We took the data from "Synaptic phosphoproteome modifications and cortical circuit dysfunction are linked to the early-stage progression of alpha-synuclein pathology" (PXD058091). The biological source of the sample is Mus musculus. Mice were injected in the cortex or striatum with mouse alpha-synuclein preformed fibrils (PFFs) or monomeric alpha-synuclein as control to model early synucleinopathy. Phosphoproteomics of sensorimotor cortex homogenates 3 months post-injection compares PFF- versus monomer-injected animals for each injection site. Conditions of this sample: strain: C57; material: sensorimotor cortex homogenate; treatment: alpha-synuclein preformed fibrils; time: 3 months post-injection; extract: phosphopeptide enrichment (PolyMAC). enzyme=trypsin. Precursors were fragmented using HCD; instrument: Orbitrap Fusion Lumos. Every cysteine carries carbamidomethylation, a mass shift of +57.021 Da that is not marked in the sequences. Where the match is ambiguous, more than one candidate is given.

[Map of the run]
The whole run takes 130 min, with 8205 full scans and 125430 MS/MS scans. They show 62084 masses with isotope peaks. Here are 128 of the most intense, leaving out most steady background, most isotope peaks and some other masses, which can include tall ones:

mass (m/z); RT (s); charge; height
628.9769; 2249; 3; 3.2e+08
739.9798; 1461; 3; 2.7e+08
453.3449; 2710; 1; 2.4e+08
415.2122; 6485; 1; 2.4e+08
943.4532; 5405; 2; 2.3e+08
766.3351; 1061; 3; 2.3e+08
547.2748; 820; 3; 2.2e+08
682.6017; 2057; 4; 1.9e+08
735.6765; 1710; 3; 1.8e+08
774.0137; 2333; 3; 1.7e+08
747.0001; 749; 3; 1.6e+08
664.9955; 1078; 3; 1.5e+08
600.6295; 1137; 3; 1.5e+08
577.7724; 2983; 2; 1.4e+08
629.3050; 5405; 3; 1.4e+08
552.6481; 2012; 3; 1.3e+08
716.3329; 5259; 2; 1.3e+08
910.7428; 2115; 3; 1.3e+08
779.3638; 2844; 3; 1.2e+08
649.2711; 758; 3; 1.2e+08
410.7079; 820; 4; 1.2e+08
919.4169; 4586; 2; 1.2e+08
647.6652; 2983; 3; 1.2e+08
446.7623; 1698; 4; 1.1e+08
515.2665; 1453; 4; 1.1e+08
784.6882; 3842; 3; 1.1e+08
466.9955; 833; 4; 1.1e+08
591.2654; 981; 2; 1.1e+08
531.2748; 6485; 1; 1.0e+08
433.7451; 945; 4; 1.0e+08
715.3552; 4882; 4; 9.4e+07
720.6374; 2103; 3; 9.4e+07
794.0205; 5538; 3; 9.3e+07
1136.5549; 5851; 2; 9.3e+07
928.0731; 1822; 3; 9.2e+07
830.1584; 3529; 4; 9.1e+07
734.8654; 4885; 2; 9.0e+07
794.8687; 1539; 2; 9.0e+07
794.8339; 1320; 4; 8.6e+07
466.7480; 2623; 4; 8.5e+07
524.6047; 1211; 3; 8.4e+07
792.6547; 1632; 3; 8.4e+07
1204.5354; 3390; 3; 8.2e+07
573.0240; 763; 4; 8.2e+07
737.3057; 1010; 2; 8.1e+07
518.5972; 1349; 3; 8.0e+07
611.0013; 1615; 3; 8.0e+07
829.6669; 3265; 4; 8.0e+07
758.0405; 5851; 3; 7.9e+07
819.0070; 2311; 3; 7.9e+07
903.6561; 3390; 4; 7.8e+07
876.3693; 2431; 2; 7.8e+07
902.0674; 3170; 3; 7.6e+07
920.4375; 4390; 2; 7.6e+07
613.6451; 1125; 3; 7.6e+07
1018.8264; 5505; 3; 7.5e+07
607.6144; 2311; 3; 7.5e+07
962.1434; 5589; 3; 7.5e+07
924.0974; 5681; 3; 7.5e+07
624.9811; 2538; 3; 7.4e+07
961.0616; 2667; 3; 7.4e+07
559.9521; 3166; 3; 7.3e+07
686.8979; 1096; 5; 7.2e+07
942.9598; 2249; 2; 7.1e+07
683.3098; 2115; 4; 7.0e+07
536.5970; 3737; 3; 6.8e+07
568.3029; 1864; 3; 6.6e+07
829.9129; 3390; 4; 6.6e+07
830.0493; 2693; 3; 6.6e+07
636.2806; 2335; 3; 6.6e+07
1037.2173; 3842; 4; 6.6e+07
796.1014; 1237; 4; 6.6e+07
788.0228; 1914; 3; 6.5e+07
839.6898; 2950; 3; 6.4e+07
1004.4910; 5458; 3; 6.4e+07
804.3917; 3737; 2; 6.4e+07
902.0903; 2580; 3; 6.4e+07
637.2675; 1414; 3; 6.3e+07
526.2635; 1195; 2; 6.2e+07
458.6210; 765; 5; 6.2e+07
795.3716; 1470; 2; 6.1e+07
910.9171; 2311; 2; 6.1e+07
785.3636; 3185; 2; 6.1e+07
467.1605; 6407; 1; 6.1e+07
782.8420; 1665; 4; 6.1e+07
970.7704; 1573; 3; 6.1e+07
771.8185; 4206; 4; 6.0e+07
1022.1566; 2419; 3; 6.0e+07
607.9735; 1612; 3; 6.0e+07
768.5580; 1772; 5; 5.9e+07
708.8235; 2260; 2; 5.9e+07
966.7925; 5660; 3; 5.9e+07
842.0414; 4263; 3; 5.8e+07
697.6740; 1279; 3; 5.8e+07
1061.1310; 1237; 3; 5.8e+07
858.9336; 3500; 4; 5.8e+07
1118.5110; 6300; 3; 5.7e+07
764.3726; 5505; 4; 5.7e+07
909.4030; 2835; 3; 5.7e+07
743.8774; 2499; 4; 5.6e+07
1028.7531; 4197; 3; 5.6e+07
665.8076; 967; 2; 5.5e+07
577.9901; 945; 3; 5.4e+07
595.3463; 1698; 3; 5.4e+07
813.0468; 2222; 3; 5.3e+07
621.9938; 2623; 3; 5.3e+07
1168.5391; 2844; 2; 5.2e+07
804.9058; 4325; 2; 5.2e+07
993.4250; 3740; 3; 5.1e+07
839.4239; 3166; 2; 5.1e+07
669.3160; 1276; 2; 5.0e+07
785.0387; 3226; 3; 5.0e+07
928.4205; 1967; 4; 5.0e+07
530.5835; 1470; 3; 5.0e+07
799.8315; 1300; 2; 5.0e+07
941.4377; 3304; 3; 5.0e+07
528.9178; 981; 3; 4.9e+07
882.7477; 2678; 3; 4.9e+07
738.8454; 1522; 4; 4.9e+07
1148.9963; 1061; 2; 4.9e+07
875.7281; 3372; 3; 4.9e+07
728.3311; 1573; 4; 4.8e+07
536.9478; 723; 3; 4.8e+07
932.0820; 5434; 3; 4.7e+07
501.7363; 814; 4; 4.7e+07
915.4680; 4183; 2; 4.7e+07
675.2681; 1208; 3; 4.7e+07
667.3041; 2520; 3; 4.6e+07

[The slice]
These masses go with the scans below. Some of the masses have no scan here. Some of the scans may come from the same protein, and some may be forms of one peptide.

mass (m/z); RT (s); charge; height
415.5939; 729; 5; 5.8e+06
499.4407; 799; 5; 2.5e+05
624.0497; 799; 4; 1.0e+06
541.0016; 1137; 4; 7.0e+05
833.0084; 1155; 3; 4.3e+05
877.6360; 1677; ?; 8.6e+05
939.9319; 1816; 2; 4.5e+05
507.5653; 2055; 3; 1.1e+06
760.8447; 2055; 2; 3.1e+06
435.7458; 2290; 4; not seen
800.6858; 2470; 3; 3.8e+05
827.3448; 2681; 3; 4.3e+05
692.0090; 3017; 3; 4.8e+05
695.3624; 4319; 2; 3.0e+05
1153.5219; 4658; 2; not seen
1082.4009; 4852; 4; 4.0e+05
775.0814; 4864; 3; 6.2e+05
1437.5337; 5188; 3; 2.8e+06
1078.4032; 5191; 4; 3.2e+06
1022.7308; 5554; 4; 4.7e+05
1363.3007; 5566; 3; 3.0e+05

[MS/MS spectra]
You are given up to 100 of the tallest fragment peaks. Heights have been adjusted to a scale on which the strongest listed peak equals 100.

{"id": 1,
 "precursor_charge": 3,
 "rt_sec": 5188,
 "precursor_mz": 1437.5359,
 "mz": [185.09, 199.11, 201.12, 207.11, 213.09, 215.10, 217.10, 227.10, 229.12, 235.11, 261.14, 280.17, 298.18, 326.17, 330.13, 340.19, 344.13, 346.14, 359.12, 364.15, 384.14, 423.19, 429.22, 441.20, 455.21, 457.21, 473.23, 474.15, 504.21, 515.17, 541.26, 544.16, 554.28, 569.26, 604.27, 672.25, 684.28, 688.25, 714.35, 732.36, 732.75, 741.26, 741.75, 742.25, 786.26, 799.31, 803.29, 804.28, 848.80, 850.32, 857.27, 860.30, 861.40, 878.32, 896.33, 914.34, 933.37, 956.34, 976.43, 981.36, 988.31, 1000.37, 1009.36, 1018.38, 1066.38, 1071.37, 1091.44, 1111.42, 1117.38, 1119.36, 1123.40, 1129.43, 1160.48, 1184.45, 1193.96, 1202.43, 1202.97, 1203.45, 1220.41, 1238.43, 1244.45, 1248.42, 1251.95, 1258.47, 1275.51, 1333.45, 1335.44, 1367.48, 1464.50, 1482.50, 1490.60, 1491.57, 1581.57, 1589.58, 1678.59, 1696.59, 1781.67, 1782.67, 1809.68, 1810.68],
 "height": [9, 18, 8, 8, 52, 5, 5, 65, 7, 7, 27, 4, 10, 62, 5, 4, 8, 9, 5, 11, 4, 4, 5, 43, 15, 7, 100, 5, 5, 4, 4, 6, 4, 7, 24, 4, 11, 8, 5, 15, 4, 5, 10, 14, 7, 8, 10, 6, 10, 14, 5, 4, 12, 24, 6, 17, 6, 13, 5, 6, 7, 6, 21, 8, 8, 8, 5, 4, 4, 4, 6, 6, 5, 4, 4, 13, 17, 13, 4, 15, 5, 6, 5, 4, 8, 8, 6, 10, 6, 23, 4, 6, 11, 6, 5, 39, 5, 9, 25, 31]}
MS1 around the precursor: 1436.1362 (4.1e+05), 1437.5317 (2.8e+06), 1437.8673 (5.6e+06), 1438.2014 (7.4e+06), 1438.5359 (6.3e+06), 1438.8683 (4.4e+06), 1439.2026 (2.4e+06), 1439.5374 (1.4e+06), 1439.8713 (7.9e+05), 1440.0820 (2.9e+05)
Fragment annotation: 261.14 -> y2+, 473.23 -> y4+, 604.27 -> y5+, 732.36 -> y6+, 861.40 -> y7+, 976.43 -> y8+, 1258.47 -> y10+, 235.11 -> b2+, 364.15 -> b3+, 741.26 -> b6+, 878.32 -> b7+, 1009.36 -> b8+, 1066.38 -> b9+, 1123.40 -> b10+, 1238.43 -> b11+, 1367.48 -> b12+, 1482.50 -> b13+, 741.75 -> b13++, 1581.57 -> b14+, 1696.59 -> b15+, 848.80 -> b15++, 1809.68 -> b16+, 455.21 -> y4-H2O+, 714.35 -> y6-H2O+, 1160.48 -> y10-H3PO4+, 1275.51 -> y11-H3PO4+, 1490.60 -> y13-H3PO4+, 217.10 -> b2-H2O+, 346.14 -> b3-H2O+, 1220.41 -> b11-H2O+, 1464.50 -> b13-H2O+, 732.75 -> b13-H2O++, 1678.59 -> b15-H2O+, 207.11 -> a2+, 850.32 -> a7+, 981.36 -> a8+, 1781.67 -> a16+, 185.09 -> internal PD-CO, 199.11 -> internal PE-CO, 201.12 -> internal DL-CO, 213.09 -> internal PD, 215.10 -> internal DV, 227.10 -> internal PE, 229.12 -> internal DL, 326.17 -> internal DLP, 330.13 -> internal DVD, 340.19 -> internal LPE, 344.13 -> internal MPD, 359.12 -> internal GGDE, 384.14 -> internal MDH, 441.20 -> internal PEVD, 457.21 -> internal MPDL, 504.21 -> internal DEKM, 515.17 -> internal MMDH, 569.26 -> internal PEVDGA, 742.25 -> b13++ isotope, 1782.67 -> a16+ isotope, 1810.68 -> b16+ isotope
Candidate: FSEMMDHMGGDEDVDLPEVDGADDDSQDS[+79.9663]DDEKMPDLE [0.98]
Protein: Prostaglandin E synthase 3 (Ptges3, Q9R0Q7)

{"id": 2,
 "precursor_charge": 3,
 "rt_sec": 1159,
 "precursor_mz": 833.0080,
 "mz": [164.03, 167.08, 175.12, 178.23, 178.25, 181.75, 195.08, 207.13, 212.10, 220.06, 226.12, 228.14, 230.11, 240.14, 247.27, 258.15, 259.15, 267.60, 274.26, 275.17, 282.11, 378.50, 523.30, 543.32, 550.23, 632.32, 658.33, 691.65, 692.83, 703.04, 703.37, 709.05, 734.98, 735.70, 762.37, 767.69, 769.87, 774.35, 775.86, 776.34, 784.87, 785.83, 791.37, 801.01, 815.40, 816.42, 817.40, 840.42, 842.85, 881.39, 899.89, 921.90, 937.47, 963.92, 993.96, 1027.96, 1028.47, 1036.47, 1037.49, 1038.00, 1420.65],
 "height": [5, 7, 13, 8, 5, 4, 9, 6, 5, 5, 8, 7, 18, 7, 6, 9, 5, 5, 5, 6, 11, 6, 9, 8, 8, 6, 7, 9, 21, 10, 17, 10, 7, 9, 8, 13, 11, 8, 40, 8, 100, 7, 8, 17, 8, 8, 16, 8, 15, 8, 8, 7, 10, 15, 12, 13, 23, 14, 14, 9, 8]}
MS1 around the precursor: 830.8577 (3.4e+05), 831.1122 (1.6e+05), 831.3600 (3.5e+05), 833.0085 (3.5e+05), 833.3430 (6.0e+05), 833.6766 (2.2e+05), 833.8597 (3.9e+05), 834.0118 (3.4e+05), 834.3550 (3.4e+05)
Fragment annotation: 275.17 -> y2+, 632.32 -> y5+, 703.37 -> y6+, 840.42 -> y7+, 937.47 -> y8+, 1420.65 -> y12+, 817.40 -> y14++, 230.11 -> b2+, 258.15 -> y2-NH3+, 212.10 -> b2-H2O+
Candidate: TQS[+79.9663]S[+79.9663]GQDGRPQEEPHAEDLQK [0.75]; else T[+79.9663]QS[+79.9663]SGQDGRPQEEPHAEDLQK [0.05]; else T[+79.9663]QSS[+79.9663]GQDGRPQEEPHAEDLQK [0.05]
These differ only in where the modification sits.
Protein: Phosphatidylinositol 4-phosphate 5-kinase type-1 gamma (Pip5k1c, O70161)

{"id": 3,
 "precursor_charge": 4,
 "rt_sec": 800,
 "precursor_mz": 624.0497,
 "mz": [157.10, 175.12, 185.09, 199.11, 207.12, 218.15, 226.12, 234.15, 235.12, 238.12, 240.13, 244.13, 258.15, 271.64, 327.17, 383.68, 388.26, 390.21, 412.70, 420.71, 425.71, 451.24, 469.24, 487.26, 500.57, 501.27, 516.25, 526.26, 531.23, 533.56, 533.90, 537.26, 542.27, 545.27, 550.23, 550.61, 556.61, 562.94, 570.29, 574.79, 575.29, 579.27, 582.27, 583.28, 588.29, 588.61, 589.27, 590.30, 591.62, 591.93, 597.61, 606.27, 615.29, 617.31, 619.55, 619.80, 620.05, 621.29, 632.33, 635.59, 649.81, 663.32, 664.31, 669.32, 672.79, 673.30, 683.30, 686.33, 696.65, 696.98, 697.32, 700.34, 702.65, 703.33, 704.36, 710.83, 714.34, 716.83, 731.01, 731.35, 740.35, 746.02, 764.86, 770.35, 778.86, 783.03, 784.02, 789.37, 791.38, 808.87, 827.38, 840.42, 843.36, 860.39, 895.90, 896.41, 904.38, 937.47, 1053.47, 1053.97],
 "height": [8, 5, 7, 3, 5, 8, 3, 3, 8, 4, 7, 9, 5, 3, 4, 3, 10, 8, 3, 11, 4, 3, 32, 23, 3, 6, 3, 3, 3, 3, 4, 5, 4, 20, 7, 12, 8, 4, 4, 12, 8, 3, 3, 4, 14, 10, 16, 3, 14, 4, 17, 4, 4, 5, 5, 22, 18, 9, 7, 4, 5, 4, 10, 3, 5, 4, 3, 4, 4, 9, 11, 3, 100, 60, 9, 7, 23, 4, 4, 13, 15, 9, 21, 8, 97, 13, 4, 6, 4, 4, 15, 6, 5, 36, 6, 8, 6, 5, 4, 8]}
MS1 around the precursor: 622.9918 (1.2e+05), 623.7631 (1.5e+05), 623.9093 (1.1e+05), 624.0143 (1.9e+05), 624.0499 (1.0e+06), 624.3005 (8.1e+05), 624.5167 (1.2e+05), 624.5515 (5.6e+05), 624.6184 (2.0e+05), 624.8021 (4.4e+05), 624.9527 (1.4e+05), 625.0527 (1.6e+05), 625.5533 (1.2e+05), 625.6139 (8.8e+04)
Fragment annotation: 388.26 -> y3+, 632.33 -> y5+, 840.42 -> y7+, 420.71 -> y7++, 937.47 -> y8+, 469.24 -> y8++, 710.83 -> y12++, 526.26 -> y13+++, 545.27 -> y14+++, 703.33 -> y19+++, 746.02 -> y20+++, 617.31 -> b6+, 860.39 -> b8+, 537.26 -> b10++, 649.81 -> b12++, 714.34 -> b13++, 778.86 -> b14++, 827.38 -> b15++, 895.90 -> b16++, 597.61 -> b16+++, 621.29 -> b17+++, 664.31 -> b18+++, 1053.47 -> b19++, 702.65 -> b19+++, 740.35 -> b20+++, 783.03 -> b21+++, 258.15 -> y2-NH3+, 615.29 -> y5-NH3+, 686.33 -> y6-NH3+, 589.27 -> y10-H2O++, 542.27 -> b5-H2O+, 271.64 -> b5-H2O++, 843.36 -> b8-NH3+, 770.35 -> b14-NH3++, 619.55 -> precursor-H2O++++, 619.80 -> precursor-NH3++++, 207.12 -> internal PH-CO, 226.12 -> internal PQ, 235.12 -> internal PH, 550.23 -> internal PHAED, 663.32 -> internal PHAEDL, 620.05 -> precursor-NH3++++ isotope, 896.41 -> b16++ isotope, 1053.97 -> b19++ isotope
Candidate: RTQSSGQDGRPQEEPHAEDLQK [0.99]
Protein: Phosphatidylinositol 4-phosphate 5-kinase type-1 gamma (Pip5k1c, O70161)

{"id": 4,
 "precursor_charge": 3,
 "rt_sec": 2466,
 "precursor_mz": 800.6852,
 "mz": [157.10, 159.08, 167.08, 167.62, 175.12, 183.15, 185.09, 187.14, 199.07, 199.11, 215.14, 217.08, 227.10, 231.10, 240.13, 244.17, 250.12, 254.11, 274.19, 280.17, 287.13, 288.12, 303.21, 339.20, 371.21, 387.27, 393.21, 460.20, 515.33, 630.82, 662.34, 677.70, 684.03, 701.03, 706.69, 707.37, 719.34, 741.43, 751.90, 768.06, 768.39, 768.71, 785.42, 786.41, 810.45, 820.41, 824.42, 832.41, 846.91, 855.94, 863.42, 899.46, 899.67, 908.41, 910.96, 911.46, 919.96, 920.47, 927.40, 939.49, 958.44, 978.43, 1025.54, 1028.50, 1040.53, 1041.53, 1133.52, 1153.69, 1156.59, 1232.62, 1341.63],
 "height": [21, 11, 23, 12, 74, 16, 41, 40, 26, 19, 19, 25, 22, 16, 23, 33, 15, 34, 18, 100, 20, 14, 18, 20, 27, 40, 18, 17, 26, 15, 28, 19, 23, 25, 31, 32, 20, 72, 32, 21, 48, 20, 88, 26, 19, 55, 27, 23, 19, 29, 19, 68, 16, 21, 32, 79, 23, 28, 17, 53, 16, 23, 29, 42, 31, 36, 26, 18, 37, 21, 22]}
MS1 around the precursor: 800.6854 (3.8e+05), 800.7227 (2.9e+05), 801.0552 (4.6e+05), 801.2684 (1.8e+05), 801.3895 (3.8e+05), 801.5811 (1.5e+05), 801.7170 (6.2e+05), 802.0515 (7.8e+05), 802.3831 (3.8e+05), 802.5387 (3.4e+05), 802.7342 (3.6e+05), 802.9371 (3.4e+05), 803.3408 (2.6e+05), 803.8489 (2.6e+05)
Fragment annotation: 175.12 -> y1+, 274.19 -> y2+, 387.27 -> y3+, 515.33 -> y4+, 741.43 -> y6+, 371.21 -> y6++, 908.41 -> y7+, 215.14 -> b2+, 832.41 -> b8+, 1133.52 -> b11+, 810.45 -> y7-H3PO4+, 939.49 -> y8-H3PO4+, 1040.53 -> y9-H3PO4+, 1341.63 -> y12-H3PO4+, 187.14 -> a2+, 460.20 -> internal KESD, 1041.53 -> y9-H3PO4+ isotope
Candidate: TLKESDSAEGDETES[+79.9663]PEQLVR [0.98]
Protein: DENN domain containing 1A (Dennd1a, A2ALU3)

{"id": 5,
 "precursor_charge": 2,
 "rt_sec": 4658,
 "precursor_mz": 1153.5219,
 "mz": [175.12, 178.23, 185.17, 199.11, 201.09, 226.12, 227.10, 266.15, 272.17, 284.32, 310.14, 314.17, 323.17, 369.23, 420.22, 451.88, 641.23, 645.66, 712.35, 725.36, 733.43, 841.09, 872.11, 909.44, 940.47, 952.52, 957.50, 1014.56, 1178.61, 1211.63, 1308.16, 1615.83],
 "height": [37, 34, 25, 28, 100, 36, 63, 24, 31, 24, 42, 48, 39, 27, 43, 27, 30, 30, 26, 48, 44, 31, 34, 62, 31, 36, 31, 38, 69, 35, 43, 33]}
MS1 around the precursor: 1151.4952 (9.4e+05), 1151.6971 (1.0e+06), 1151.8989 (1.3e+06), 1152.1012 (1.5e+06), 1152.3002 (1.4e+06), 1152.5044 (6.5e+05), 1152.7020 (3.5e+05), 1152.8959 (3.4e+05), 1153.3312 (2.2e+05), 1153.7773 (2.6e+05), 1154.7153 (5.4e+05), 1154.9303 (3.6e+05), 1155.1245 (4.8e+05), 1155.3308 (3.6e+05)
Fragment annotation: -
Candidate: no confident match

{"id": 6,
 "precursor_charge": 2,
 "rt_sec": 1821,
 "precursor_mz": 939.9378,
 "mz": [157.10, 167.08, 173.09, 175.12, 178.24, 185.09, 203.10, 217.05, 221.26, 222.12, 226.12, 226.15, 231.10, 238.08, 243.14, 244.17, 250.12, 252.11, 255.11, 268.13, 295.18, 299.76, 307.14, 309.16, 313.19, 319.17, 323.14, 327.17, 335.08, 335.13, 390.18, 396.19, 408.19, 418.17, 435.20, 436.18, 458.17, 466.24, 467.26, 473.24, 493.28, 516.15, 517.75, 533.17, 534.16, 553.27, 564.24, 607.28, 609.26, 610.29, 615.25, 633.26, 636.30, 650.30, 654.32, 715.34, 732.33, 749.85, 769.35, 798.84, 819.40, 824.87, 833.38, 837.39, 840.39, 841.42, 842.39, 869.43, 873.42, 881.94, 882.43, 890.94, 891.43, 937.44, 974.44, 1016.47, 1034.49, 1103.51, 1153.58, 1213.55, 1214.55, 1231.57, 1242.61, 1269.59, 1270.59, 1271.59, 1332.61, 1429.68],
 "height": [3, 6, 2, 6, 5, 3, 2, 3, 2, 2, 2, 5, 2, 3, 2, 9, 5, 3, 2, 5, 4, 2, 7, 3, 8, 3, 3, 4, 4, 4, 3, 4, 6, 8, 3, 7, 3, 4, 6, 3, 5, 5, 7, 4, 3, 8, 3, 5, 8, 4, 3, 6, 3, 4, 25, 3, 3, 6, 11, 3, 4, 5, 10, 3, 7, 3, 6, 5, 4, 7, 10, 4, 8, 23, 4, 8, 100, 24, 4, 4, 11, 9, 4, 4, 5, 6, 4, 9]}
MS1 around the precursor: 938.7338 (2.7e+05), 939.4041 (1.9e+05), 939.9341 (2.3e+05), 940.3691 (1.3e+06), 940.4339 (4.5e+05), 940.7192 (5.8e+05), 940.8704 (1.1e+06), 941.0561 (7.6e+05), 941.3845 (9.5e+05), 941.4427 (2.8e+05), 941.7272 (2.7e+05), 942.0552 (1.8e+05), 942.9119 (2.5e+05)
Fragment annotation: 244.17 -> y2+, 609.26 -> y5+, 819.40 -> y7+, 1269.59 -> y11+, 231.10 -> b2+, 473.24 -> b4+, 610.29 -> b5+, 1270.59 -> b11+, 226.15 -> y2-H2O+, 313.19 -> y3-H3PO4+, 203.10 -> a2+, 1242.61 -> a11+, 890.94 -> precursor-H3PO4++, 1271.59 -> b11+ isotope
Candidate: TEKNHFESSPLPTS[+79.9663]PK [0.85]
Protein: Potassium voltage-gated channel subfamily B member 1 (Kcnb1, Q03717)

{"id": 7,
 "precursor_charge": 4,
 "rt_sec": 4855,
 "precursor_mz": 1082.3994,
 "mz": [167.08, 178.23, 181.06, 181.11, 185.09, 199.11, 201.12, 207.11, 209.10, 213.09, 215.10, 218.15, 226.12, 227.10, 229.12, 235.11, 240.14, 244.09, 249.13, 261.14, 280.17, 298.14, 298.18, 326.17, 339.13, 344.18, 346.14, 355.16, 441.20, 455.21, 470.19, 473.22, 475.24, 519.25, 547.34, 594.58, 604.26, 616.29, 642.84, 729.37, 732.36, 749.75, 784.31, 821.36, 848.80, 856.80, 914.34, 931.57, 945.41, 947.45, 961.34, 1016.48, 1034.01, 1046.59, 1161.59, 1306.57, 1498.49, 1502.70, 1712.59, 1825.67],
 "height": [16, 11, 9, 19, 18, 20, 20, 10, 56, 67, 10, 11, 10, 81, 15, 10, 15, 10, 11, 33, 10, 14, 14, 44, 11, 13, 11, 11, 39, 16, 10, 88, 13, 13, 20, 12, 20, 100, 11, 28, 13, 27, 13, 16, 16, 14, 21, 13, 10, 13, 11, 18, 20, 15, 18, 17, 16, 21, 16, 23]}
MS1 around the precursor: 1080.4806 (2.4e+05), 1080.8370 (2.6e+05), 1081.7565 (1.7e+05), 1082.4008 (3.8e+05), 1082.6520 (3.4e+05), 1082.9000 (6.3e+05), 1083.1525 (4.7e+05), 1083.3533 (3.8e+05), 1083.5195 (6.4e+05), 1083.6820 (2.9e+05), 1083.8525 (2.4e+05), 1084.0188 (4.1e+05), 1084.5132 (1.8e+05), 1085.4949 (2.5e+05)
Fragment annotation: 261.14 -> y2+, 473.22 -> y4+, 604.26 -> y5+, 732.36 -> y6+, 235.11 -> b2+, 1498.49 -> b13+, 749.75 -> b13++, 1712.59 -> b15+, 856.80 -> b15++, 1825.67 -> b16+, 455.21 -> y4-H2O+, 346.14 -> b3-H2O+, 207.11 -> a2+, 244.09 -> internal DGA, 326.17 -> internal DLP, 441.20 -> internal PEVD
Candidate: FSEM[+15.9949]MDHMGGDEDVDLPEVDGADDDSQDS[+79.9663]DDEKMPDLE [0.20]; else FSEMMDHM[+15.9949]GGDEDVDLPEVDGADDDS[+79.9663]QDSDDEKMPDLE [0.15]; else FSEMM[+15.9949]DHMGGDEDVDLPEVDGADDDS[+79.9663]QDSDDEKMPDLE [0.15]; else FSEM[+15.9949]MDHMGGDEDVDLPEVDGADDDS[+79.9663]QDSDDEKMPDLE [0.10]
These differ only in where the modification sits.
Protein: Prostaglandin E synthase 3 (Ptges3, Q9R0Q7), if the peptide is right

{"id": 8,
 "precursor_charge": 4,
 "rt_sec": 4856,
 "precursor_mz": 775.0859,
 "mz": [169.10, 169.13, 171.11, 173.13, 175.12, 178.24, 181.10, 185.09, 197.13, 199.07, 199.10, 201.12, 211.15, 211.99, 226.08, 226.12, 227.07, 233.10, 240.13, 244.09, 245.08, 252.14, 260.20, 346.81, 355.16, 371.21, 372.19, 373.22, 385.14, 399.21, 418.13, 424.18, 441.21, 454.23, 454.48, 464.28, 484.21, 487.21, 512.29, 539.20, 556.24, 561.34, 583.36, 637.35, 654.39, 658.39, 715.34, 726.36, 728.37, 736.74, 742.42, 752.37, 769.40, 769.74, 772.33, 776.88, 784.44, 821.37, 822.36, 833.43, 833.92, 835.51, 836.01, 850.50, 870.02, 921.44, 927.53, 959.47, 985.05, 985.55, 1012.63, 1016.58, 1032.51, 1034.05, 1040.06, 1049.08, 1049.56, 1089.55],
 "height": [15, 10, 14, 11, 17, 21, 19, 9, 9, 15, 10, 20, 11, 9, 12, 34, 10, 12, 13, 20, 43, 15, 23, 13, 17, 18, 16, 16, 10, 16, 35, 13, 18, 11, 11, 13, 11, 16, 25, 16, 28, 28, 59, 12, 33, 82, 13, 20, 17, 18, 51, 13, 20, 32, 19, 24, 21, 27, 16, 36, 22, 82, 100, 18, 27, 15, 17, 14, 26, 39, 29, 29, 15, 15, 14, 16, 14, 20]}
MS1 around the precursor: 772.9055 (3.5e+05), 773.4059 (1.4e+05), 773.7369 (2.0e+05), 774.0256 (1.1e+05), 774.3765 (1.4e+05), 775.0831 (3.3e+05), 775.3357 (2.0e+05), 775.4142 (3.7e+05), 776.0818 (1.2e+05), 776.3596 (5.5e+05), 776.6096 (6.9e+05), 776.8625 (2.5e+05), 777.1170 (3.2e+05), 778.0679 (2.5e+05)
Fragment annotation: 175.12 -> y1+, 373.22 -> y3+, 583.36 -> y5+, 654.39 -> y6+, 772.33 -> b7+, 1016.58 -> y10-H3PO4+, 233.10 -> a2+
Candidate: EMAPQSQPQEELEMGS[+79.9663]MPS[+79.9663]PVAPLPTR [0.85]
Protein: Potassium voltage-gated channel subfamily B member 1 (Kcnb1, Q03717)

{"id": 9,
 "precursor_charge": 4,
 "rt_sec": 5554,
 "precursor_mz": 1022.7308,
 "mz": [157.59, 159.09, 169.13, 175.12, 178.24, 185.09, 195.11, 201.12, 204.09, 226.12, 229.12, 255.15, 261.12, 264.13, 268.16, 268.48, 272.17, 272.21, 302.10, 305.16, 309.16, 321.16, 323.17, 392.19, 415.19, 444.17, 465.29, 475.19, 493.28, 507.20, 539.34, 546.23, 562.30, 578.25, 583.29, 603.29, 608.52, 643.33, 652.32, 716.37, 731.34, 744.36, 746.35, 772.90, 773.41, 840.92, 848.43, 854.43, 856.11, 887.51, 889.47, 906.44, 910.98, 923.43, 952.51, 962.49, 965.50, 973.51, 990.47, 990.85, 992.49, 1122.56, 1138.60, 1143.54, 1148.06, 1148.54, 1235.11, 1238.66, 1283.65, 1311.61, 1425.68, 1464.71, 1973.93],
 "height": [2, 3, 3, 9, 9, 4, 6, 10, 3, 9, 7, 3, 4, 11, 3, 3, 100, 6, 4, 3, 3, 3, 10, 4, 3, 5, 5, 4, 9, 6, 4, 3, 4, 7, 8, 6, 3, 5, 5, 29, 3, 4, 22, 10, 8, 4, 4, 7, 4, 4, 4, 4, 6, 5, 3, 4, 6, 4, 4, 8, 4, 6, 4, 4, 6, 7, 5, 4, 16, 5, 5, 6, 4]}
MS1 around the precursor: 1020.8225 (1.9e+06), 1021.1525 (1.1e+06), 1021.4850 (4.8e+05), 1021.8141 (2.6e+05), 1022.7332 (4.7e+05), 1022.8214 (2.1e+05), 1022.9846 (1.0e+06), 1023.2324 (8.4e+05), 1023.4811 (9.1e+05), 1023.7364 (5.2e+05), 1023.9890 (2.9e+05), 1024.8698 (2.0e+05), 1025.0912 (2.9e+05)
Fragment annotation: 175.12 -> y1+, 272.17 -> y2+, 746.35 -> y6+, 1464.71 -> y13+, 992.49 -> y18++, 1122.56 -> y20++, 1235.11 -> y22++, 1283.65 -> y23++, 856.11 -> y23+++, 229.12 -> b2+, 507.20 -> b4+, 578.25 -> b5+, 255.15 -> y2-NH3+, 201.12 -> a2+, 268.16 -> internal GLP, 323.17 -> internal PPQ, 493.28 -> internal PPQGL
Candidate: DLYDAMPGS[+79.9663]PPQGLPPQPYPIATHGGSIQYIPFDDPR [0.90]
Protein: Junctional cadherin 5-associated protein (Jcad, Q5DTX6)

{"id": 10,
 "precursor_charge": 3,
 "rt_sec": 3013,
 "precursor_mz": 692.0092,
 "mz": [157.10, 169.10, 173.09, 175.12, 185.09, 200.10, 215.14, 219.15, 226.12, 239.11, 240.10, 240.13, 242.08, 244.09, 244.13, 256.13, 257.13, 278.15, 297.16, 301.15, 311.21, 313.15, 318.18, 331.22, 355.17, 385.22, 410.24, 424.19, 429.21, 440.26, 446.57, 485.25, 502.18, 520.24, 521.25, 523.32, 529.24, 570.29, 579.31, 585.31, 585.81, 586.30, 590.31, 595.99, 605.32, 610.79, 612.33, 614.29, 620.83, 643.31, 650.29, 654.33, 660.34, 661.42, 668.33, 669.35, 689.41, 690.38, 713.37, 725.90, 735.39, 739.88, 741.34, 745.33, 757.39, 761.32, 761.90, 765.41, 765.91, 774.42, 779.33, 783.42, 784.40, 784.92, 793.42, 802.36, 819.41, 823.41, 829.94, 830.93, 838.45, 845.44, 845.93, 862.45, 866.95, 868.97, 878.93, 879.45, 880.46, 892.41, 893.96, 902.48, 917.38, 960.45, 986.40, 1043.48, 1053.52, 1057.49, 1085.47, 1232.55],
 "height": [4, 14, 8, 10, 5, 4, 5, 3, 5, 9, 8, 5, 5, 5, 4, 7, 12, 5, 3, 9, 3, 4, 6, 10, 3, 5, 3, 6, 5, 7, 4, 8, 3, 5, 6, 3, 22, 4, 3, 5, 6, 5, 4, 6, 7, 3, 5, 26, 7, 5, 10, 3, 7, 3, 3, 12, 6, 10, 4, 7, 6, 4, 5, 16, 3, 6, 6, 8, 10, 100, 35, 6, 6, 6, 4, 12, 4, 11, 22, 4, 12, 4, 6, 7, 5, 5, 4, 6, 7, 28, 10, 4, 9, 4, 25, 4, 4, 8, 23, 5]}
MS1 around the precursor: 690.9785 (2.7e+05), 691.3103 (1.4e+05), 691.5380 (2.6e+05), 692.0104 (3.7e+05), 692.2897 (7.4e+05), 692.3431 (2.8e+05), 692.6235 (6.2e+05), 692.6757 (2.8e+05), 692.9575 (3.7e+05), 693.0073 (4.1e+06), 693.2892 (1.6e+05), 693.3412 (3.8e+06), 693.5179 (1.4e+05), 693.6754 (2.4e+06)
Fragment annotation: 175.12 -> y1+, 331.22 -> y2+, 823.41 -> y15++, 173.09 -> b2+, 301.15 -> b3+, 429.21 -> b4+, 654.33 -> b7+, 838.45 -> b9+, 612.33 -> y5-H3PO4+, 605.32 -> y11-H3PO4++, 690.38 -> y13-H3PO4++, 725.90 -> y14-H3PO4++, 774.42 -> y15-H3PO4++, 878.93 -> y16-NH3++, 902.48 -> y17-H3PO4++, 226.12 -> internal PAG, 297.16 -> internal QPA, 410.24 -> internal PAGLA, 523.32 -> internal PAGLAL
Candidate: TAQQPAGLALENVAS[+79.9663]PDRR [0.99]
Protein: Junctional cadherin 5-associated protein (Jcad, Q5DTX6)

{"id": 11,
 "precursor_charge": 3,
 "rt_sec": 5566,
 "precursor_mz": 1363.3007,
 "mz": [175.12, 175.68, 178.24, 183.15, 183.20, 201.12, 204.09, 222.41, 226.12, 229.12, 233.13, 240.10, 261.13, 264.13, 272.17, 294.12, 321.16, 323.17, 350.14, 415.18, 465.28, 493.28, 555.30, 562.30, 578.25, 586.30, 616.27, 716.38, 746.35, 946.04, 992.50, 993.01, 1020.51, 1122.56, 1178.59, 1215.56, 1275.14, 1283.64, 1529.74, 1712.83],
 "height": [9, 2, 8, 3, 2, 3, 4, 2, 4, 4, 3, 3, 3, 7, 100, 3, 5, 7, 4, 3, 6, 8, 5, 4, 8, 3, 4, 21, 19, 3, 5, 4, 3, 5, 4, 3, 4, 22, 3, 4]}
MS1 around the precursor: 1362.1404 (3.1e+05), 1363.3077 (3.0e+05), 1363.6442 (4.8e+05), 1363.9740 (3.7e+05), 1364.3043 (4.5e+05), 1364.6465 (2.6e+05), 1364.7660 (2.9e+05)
The same neutral mass as scan 9, in a different charge state and at about the same time. Shared peaks include scan 9's b2+, b5+, y1+, y2+, y6+, y18++, y20++ and y23++.
Fragment annotation: 175.12 -> y1+, 272.17 -> y2+, 746.35 -> y6+, 992.50 -> y18++, 1122.56 -> y20++, 1283.64 -> y23++, 229.12 -> b2+, 578.25 -> b5+, 1275.14 -> y23-NH3++, 201.12 -> a2+, 226.12 -> internal PQ, 233.13 -> internal PY-CO, 261.13 -> internal PY, 323.17 -> internal PPQ, 350.14 -> internal YDA, 493.28 -> internal PPQGL
Candidate: DLYDAMPGS[+79.9663]PPQGLPPQPYPIATHGGSIQYIPFDDPR [0.60]
Protein: Junctional cadherin 5-associated protein (Jcad, Q5DTX6), if the peptide is right

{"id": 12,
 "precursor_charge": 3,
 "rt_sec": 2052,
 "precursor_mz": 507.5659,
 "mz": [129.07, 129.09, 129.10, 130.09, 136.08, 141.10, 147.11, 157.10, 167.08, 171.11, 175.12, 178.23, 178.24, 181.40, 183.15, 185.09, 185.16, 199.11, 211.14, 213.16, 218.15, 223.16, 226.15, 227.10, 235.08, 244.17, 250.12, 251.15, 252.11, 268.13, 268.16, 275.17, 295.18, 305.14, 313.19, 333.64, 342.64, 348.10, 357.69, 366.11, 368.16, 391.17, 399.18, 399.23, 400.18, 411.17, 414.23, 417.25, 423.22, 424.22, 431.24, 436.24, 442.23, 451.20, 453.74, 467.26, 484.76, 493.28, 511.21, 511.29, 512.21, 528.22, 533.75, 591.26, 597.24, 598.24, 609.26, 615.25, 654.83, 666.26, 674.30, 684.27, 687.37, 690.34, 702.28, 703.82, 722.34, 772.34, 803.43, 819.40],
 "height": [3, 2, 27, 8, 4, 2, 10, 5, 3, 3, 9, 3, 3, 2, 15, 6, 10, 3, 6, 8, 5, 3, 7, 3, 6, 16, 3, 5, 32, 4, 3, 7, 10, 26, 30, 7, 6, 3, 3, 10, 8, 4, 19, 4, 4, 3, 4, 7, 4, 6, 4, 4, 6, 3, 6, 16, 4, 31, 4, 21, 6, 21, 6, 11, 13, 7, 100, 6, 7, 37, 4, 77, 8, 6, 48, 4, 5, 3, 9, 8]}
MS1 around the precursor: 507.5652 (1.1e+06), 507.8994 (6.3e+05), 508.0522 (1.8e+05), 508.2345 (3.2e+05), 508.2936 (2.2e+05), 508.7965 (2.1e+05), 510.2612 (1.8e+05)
Relative to scan 6, the neutral mass is about 358.19 Da lighter. Recurring here: scan 6's y2+, y5+ and y7+. Shifted by that mass: scan 6's b5+ to 252.11 (b2+ here).
Fragment annotation: 147.11 -> y1+, 244.17 -> y2+, 411.17 -> y3+, 512.21 -> y4+, 609.26 -> y5+, 305.14 -> y5++, 722.34 -> y6+, 819.40 -> y7+, 703.82 -> y12++, 252.11 -> b2+, 399.18 -> b3+, 528.22 -> b4+, 615.25 -> b5+, 702.28 -> b6+, 400.18 -> b7++, 129.10 -> y1-H2O+, 130.09 -> y1-NH3+, 226.15 -> y2-H2O+, 313.19 -> y3-H3PO4+, 157.10 -> y3-H3PO4++, 414.23 -> y4-H3PO4+, 511.29 -> y5-H3PO4+, 654.83 -> y12-H3PO4++, 235.08 -> b2-NH3+, 597.24 -> b5-H2O+, 684.27 -> b6-H2O+, 342.64 -> b6-H2O++, 391.17 -> b7-H2O++, 167.08 -> internal SP-H2O, 171.11 -> internal PT-CO, 183.15 -> internal PL-CO, 185.09 -> internal SP, 199.11 -> internal PT, 211.14 -> internal PL, 348.10 -> internal PTS[+79.9663]-H2O, 366.11 -> internal PTS[+79.9663]
Candidate: NHFESSPLPTS[+79.9663]PK [0.99]
Protein: Potassium voltage-gated channel subfamily B member 1 (Kcnb1, Q03717)

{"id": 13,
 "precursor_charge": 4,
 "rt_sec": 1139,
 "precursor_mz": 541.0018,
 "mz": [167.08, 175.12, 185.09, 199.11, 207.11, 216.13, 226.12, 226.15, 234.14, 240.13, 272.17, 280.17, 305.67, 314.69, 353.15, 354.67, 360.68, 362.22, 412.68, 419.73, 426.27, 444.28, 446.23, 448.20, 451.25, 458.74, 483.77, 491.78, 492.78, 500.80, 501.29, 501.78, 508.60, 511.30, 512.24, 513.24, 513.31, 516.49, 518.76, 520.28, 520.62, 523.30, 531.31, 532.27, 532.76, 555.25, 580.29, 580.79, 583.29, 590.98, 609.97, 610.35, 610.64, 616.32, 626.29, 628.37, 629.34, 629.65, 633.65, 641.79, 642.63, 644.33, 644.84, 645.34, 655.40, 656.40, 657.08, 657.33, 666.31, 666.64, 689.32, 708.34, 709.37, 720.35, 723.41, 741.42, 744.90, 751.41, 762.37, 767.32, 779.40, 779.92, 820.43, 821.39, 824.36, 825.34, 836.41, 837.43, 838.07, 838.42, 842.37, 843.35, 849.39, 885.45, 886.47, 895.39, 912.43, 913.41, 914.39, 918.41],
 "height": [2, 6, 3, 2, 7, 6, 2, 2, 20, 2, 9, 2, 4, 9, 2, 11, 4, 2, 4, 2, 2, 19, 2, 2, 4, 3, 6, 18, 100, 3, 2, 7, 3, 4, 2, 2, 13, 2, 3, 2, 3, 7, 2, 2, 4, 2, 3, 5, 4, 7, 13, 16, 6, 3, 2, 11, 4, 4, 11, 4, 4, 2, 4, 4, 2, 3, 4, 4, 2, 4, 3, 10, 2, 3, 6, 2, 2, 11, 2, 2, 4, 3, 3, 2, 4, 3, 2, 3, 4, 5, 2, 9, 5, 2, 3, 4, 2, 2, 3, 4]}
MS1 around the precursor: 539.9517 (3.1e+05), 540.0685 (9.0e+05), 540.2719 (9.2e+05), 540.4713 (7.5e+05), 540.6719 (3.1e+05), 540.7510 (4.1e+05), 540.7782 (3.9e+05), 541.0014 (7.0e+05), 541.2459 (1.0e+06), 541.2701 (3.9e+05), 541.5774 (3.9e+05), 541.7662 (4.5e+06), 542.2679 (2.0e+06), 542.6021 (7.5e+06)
Fragment annotation: 175.12 -> y1+, 272.17 -> y2+, 446.23 -> y4+, 583.29 -> y5+, 666.31 -> y12++, 821.39 -> y15++, 657.33 -> y12-H2O++, 516.49 -> precursor-H3PO4++++
Candidate: GPTPS[+79.9663]PVNEQSSAFVHSSPR [0.60]; else GPT[+79.9663]PSPVNEQSSAFVHSSPR [0.30]
These differ only in where the modification sits.
Protein: Junctional cadherin 5-associated protein (Jcad, Q5DTX6)

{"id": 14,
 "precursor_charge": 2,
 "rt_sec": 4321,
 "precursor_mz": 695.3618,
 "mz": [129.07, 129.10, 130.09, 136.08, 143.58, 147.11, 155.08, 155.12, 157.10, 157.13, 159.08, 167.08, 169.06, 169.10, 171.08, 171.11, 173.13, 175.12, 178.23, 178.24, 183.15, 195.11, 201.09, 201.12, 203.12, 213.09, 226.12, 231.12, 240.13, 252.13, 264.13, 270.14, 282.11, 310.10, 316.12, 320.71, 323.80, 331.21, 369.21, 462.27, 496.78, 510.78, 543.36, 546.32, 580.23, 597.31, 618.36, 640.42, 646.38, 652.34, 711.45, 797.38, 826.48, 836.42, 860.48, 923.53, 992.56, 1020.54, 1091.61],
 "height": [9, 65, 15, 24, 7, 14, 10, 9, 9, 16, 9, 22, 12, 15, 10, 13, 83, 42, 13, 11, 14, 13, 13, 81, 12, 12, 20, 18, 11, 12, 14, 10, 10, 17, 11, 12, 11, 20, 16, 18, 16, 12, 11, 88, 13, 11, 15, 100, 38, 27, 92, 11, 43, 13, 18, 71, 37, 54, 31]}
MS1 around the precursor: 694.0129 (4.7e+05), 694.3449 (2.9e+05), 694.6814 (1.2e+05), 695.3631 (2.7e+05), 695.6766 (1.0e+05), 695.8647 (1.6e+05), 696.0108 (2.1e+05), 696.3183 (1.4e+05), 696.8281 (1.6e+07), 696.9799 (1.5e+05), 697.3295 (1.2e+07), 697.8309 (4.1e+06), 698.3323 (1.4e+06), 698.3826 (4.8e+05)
Fragment annotation: 175.12 -> y1+, 331.21 -> y3+, 543.36 -> y5+, 640.42 -> y6+, 320.71 -> y6++, 711.45 -> y7+, 826.48 -> y8+, 923.53 -> y9+, 462.27 -> y9++, 201.12 -> b2+, 992.56 -> y10-H3PO4+, 496.78 -> y10-H3PO4++, 546.32 -> y11-H3PO4++, 369.21 -> b4-H3PO4+, 173.13 -> a2+, 646.38 -> precursor-H3PO4++, 129.10 -> internal VG-CO, 157.10 -> internal VG, 169.10 -> internal AP, 213.09 -> internal PD
Candidate: SLVS[+79.9663]PDAPLVGVR [0.99]
Protein: Immunity-related GTPase family Q protein (Irgq, Q8VIM9)

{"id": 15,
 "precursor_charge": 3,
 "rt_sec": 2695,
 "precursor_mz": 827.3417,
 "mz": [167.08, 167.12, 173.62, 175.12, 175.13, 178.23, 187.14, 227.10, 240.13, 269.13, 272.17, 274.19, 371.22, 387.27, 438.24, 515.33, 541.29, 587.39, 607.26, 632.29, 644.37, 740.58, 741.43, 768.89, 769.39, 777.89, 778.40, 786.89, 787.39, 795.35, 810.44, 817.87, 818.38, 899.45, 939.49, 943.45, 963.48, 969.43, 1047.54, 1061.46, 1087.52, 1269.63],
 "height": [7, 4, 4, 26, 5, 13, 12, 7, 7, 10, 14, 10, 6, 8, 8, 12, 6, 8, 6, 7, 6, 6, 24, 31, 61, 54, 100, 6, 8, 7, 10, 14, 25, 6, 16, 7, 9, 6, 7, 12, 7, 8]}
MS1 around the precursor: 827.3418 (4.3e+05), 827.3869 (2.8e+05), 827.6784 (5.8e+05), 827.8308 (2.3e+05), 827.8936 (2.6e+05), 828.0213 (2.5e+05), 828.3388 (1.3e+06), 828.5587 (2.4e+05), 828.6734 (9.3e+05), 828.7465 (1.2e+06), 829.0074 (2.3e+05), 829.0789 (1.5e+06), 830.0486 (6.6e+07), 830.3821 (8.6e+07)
Fragment annotation: 175.12 -> y1+, 274.19 -> y2+, 387.27 -> y3+, 515.33 -> y4+, 644.37 -> y5+, 741.43 -> y6+, 939.49 -> y8-H3PO4+
Candidate: T[+79.9663]LKESDSAEGDETES[+79.9663]PEQLVR [0.35]; else TLKES[+79.9663]DSAEGDETES[+79.9663]PEQLVR [0.30]; else TLKESDS[+79.9663]AEGDETES[+79.9663]PEQLVR [0.25]
These differ only in where the modification sits.
Protein: DENN domain containing 1A (Dennd1a, A2ALU3)

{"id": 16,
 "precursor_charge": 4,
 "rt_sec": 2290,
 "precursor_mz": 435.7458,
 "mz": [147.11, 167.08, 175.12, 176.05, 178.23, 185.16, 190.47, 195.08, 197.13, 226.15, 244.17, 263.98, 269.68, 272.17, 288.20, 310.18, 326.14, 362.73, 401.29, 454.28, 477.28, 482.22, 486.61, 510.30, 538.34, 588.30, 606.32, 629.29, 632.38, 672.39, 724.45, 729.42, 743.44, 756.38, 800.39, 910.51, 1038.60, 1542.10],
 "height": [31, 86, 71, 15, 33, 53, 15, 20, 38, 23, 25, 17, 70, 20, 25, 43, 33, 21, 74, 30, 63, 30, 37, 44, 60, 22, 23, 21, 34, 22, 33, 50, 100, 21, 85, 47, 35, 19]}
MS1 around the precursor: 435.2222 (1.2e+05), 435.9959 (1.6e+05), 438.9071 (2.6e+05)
Fragment annotation: 175.12 -> y1+, 288.20 -> y2+, 401.29 -> y3+, 538.34 -> y4+, 269.68 -> y4++, 724.45 -> y6+, 362.73 -> y6++, 910.51 -> y8+, 1038.60 -> y9+, 632.38 -> y11++, 454.28 -> y12+++, 672.39 -> y12-NH3++, 185.16 -> a2+
Candidate: LVS[+79.9663]PPKKADSVHLIR [0.99]
Protein: Junctional cadherin 5-associated protein (Jcad, Q5DTX6)

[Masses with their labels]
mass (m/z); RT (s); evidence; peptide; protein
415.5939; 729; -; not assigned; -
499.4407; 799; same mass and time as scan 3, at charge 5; RTQSSGQDGRPQEEPHAEDLQK; Pip5k1c
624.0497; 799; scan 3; RTQSSGQDGRPQEEPHAEDLQK; Pip5k1c
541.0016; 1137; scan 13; GPTPS[+79.9663]PVNEQSSAFVHSSPR (site uncertain); Jcad
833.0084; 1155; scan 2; TQS[+79.9663]S[+79.9663]GQDGRPQEEPHAEDLQK (site uncertain); Pip5k1c
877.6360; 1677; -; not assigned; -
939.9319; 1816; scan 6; TEKNHFESSPLPTS[+79.9663]PK; Kcnb1
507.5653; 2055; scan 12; NHFESSPLPTS[+79.9663]PK; Kcnb1
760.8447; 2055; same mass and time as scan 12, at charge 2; NHFESSPLPTS[+79.9663]PK; Kcnb1
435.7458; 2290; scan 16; LVS[+79.9663]PPKKADSVHLIR; Jcad
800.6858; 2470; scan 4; TLKESDSAEGDETES[+79.9663]PEQLVR; Dennd1a
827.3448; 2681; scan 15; T[+79.9663]LKESDSAEGDETES[+79.9663]PEQLVR (site uncertain); Dennd1a
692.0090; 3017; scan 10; TAQQPAGLALENVAS[+79.9663]PDRR; Jcad
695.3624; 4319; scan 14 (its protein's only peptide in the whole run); SLVS[+79.9663]PDAPLVGVR; Irgq (rests on one peptide)
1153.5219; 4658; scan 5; not assigned; -
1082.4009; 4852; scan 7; FSEM[+15.9949]MDHMGGDEDVDLPEVDGADDDSQDS[+79.9663]DDEKMPDLE (only a guess); Ptges3, if the peptide is right
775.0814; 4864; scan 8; EMAPQSQPQEELEMGS[+79.9663]MPS[+79.9663]PVAPLPTR; Kcnb1
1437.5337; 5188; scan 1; FSEMMDHMGGDEDVDLPEVDGADDDSQDS[+79.9663]DDEKMPDLE; Ptges3
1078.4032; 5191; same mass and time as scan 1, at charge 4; FSEMMDHMGGDEDVDLPEVDGADDDSQDS[+79.9663]DDEKMPDLE; Ptges3
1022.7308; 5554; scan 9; DLYDAMPGS[+79.9663]PPQGLPPQPYPIATHGGSIQYIPFDDPR; Jcad
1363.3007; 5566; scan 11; DLYDAMPGS[+79.9663]PPQGLPPQPYPIATHGGSIQYIPFDDPR (uncertain); Jcad, if the peptide is right

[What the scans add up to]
- Scans 2 and 3: 2 peptides of Phosphatidylinositol 4-phosphate 5-kinase type-1 gamma (Pip5k1c, O70161). These scans cover residues 551-572 of its 661 residues.
- Scans 6, 8 and 12: 3 peptides of Potassium voltage-gated channel subfamily B member 1 (Kcnb1, Q03717). These scans cover residues 549-575 and 791-806 of its 857 residues.
- Scans 9, 10, 13 and 16: 4 peptides of Junctional cadherin 5-associated protein (Jcad, Q5DTX6). These scans cover residues 397-433, 482-501, 874-892 and 1214-1228 of its 1320 residues. Scan 11 may belong here too.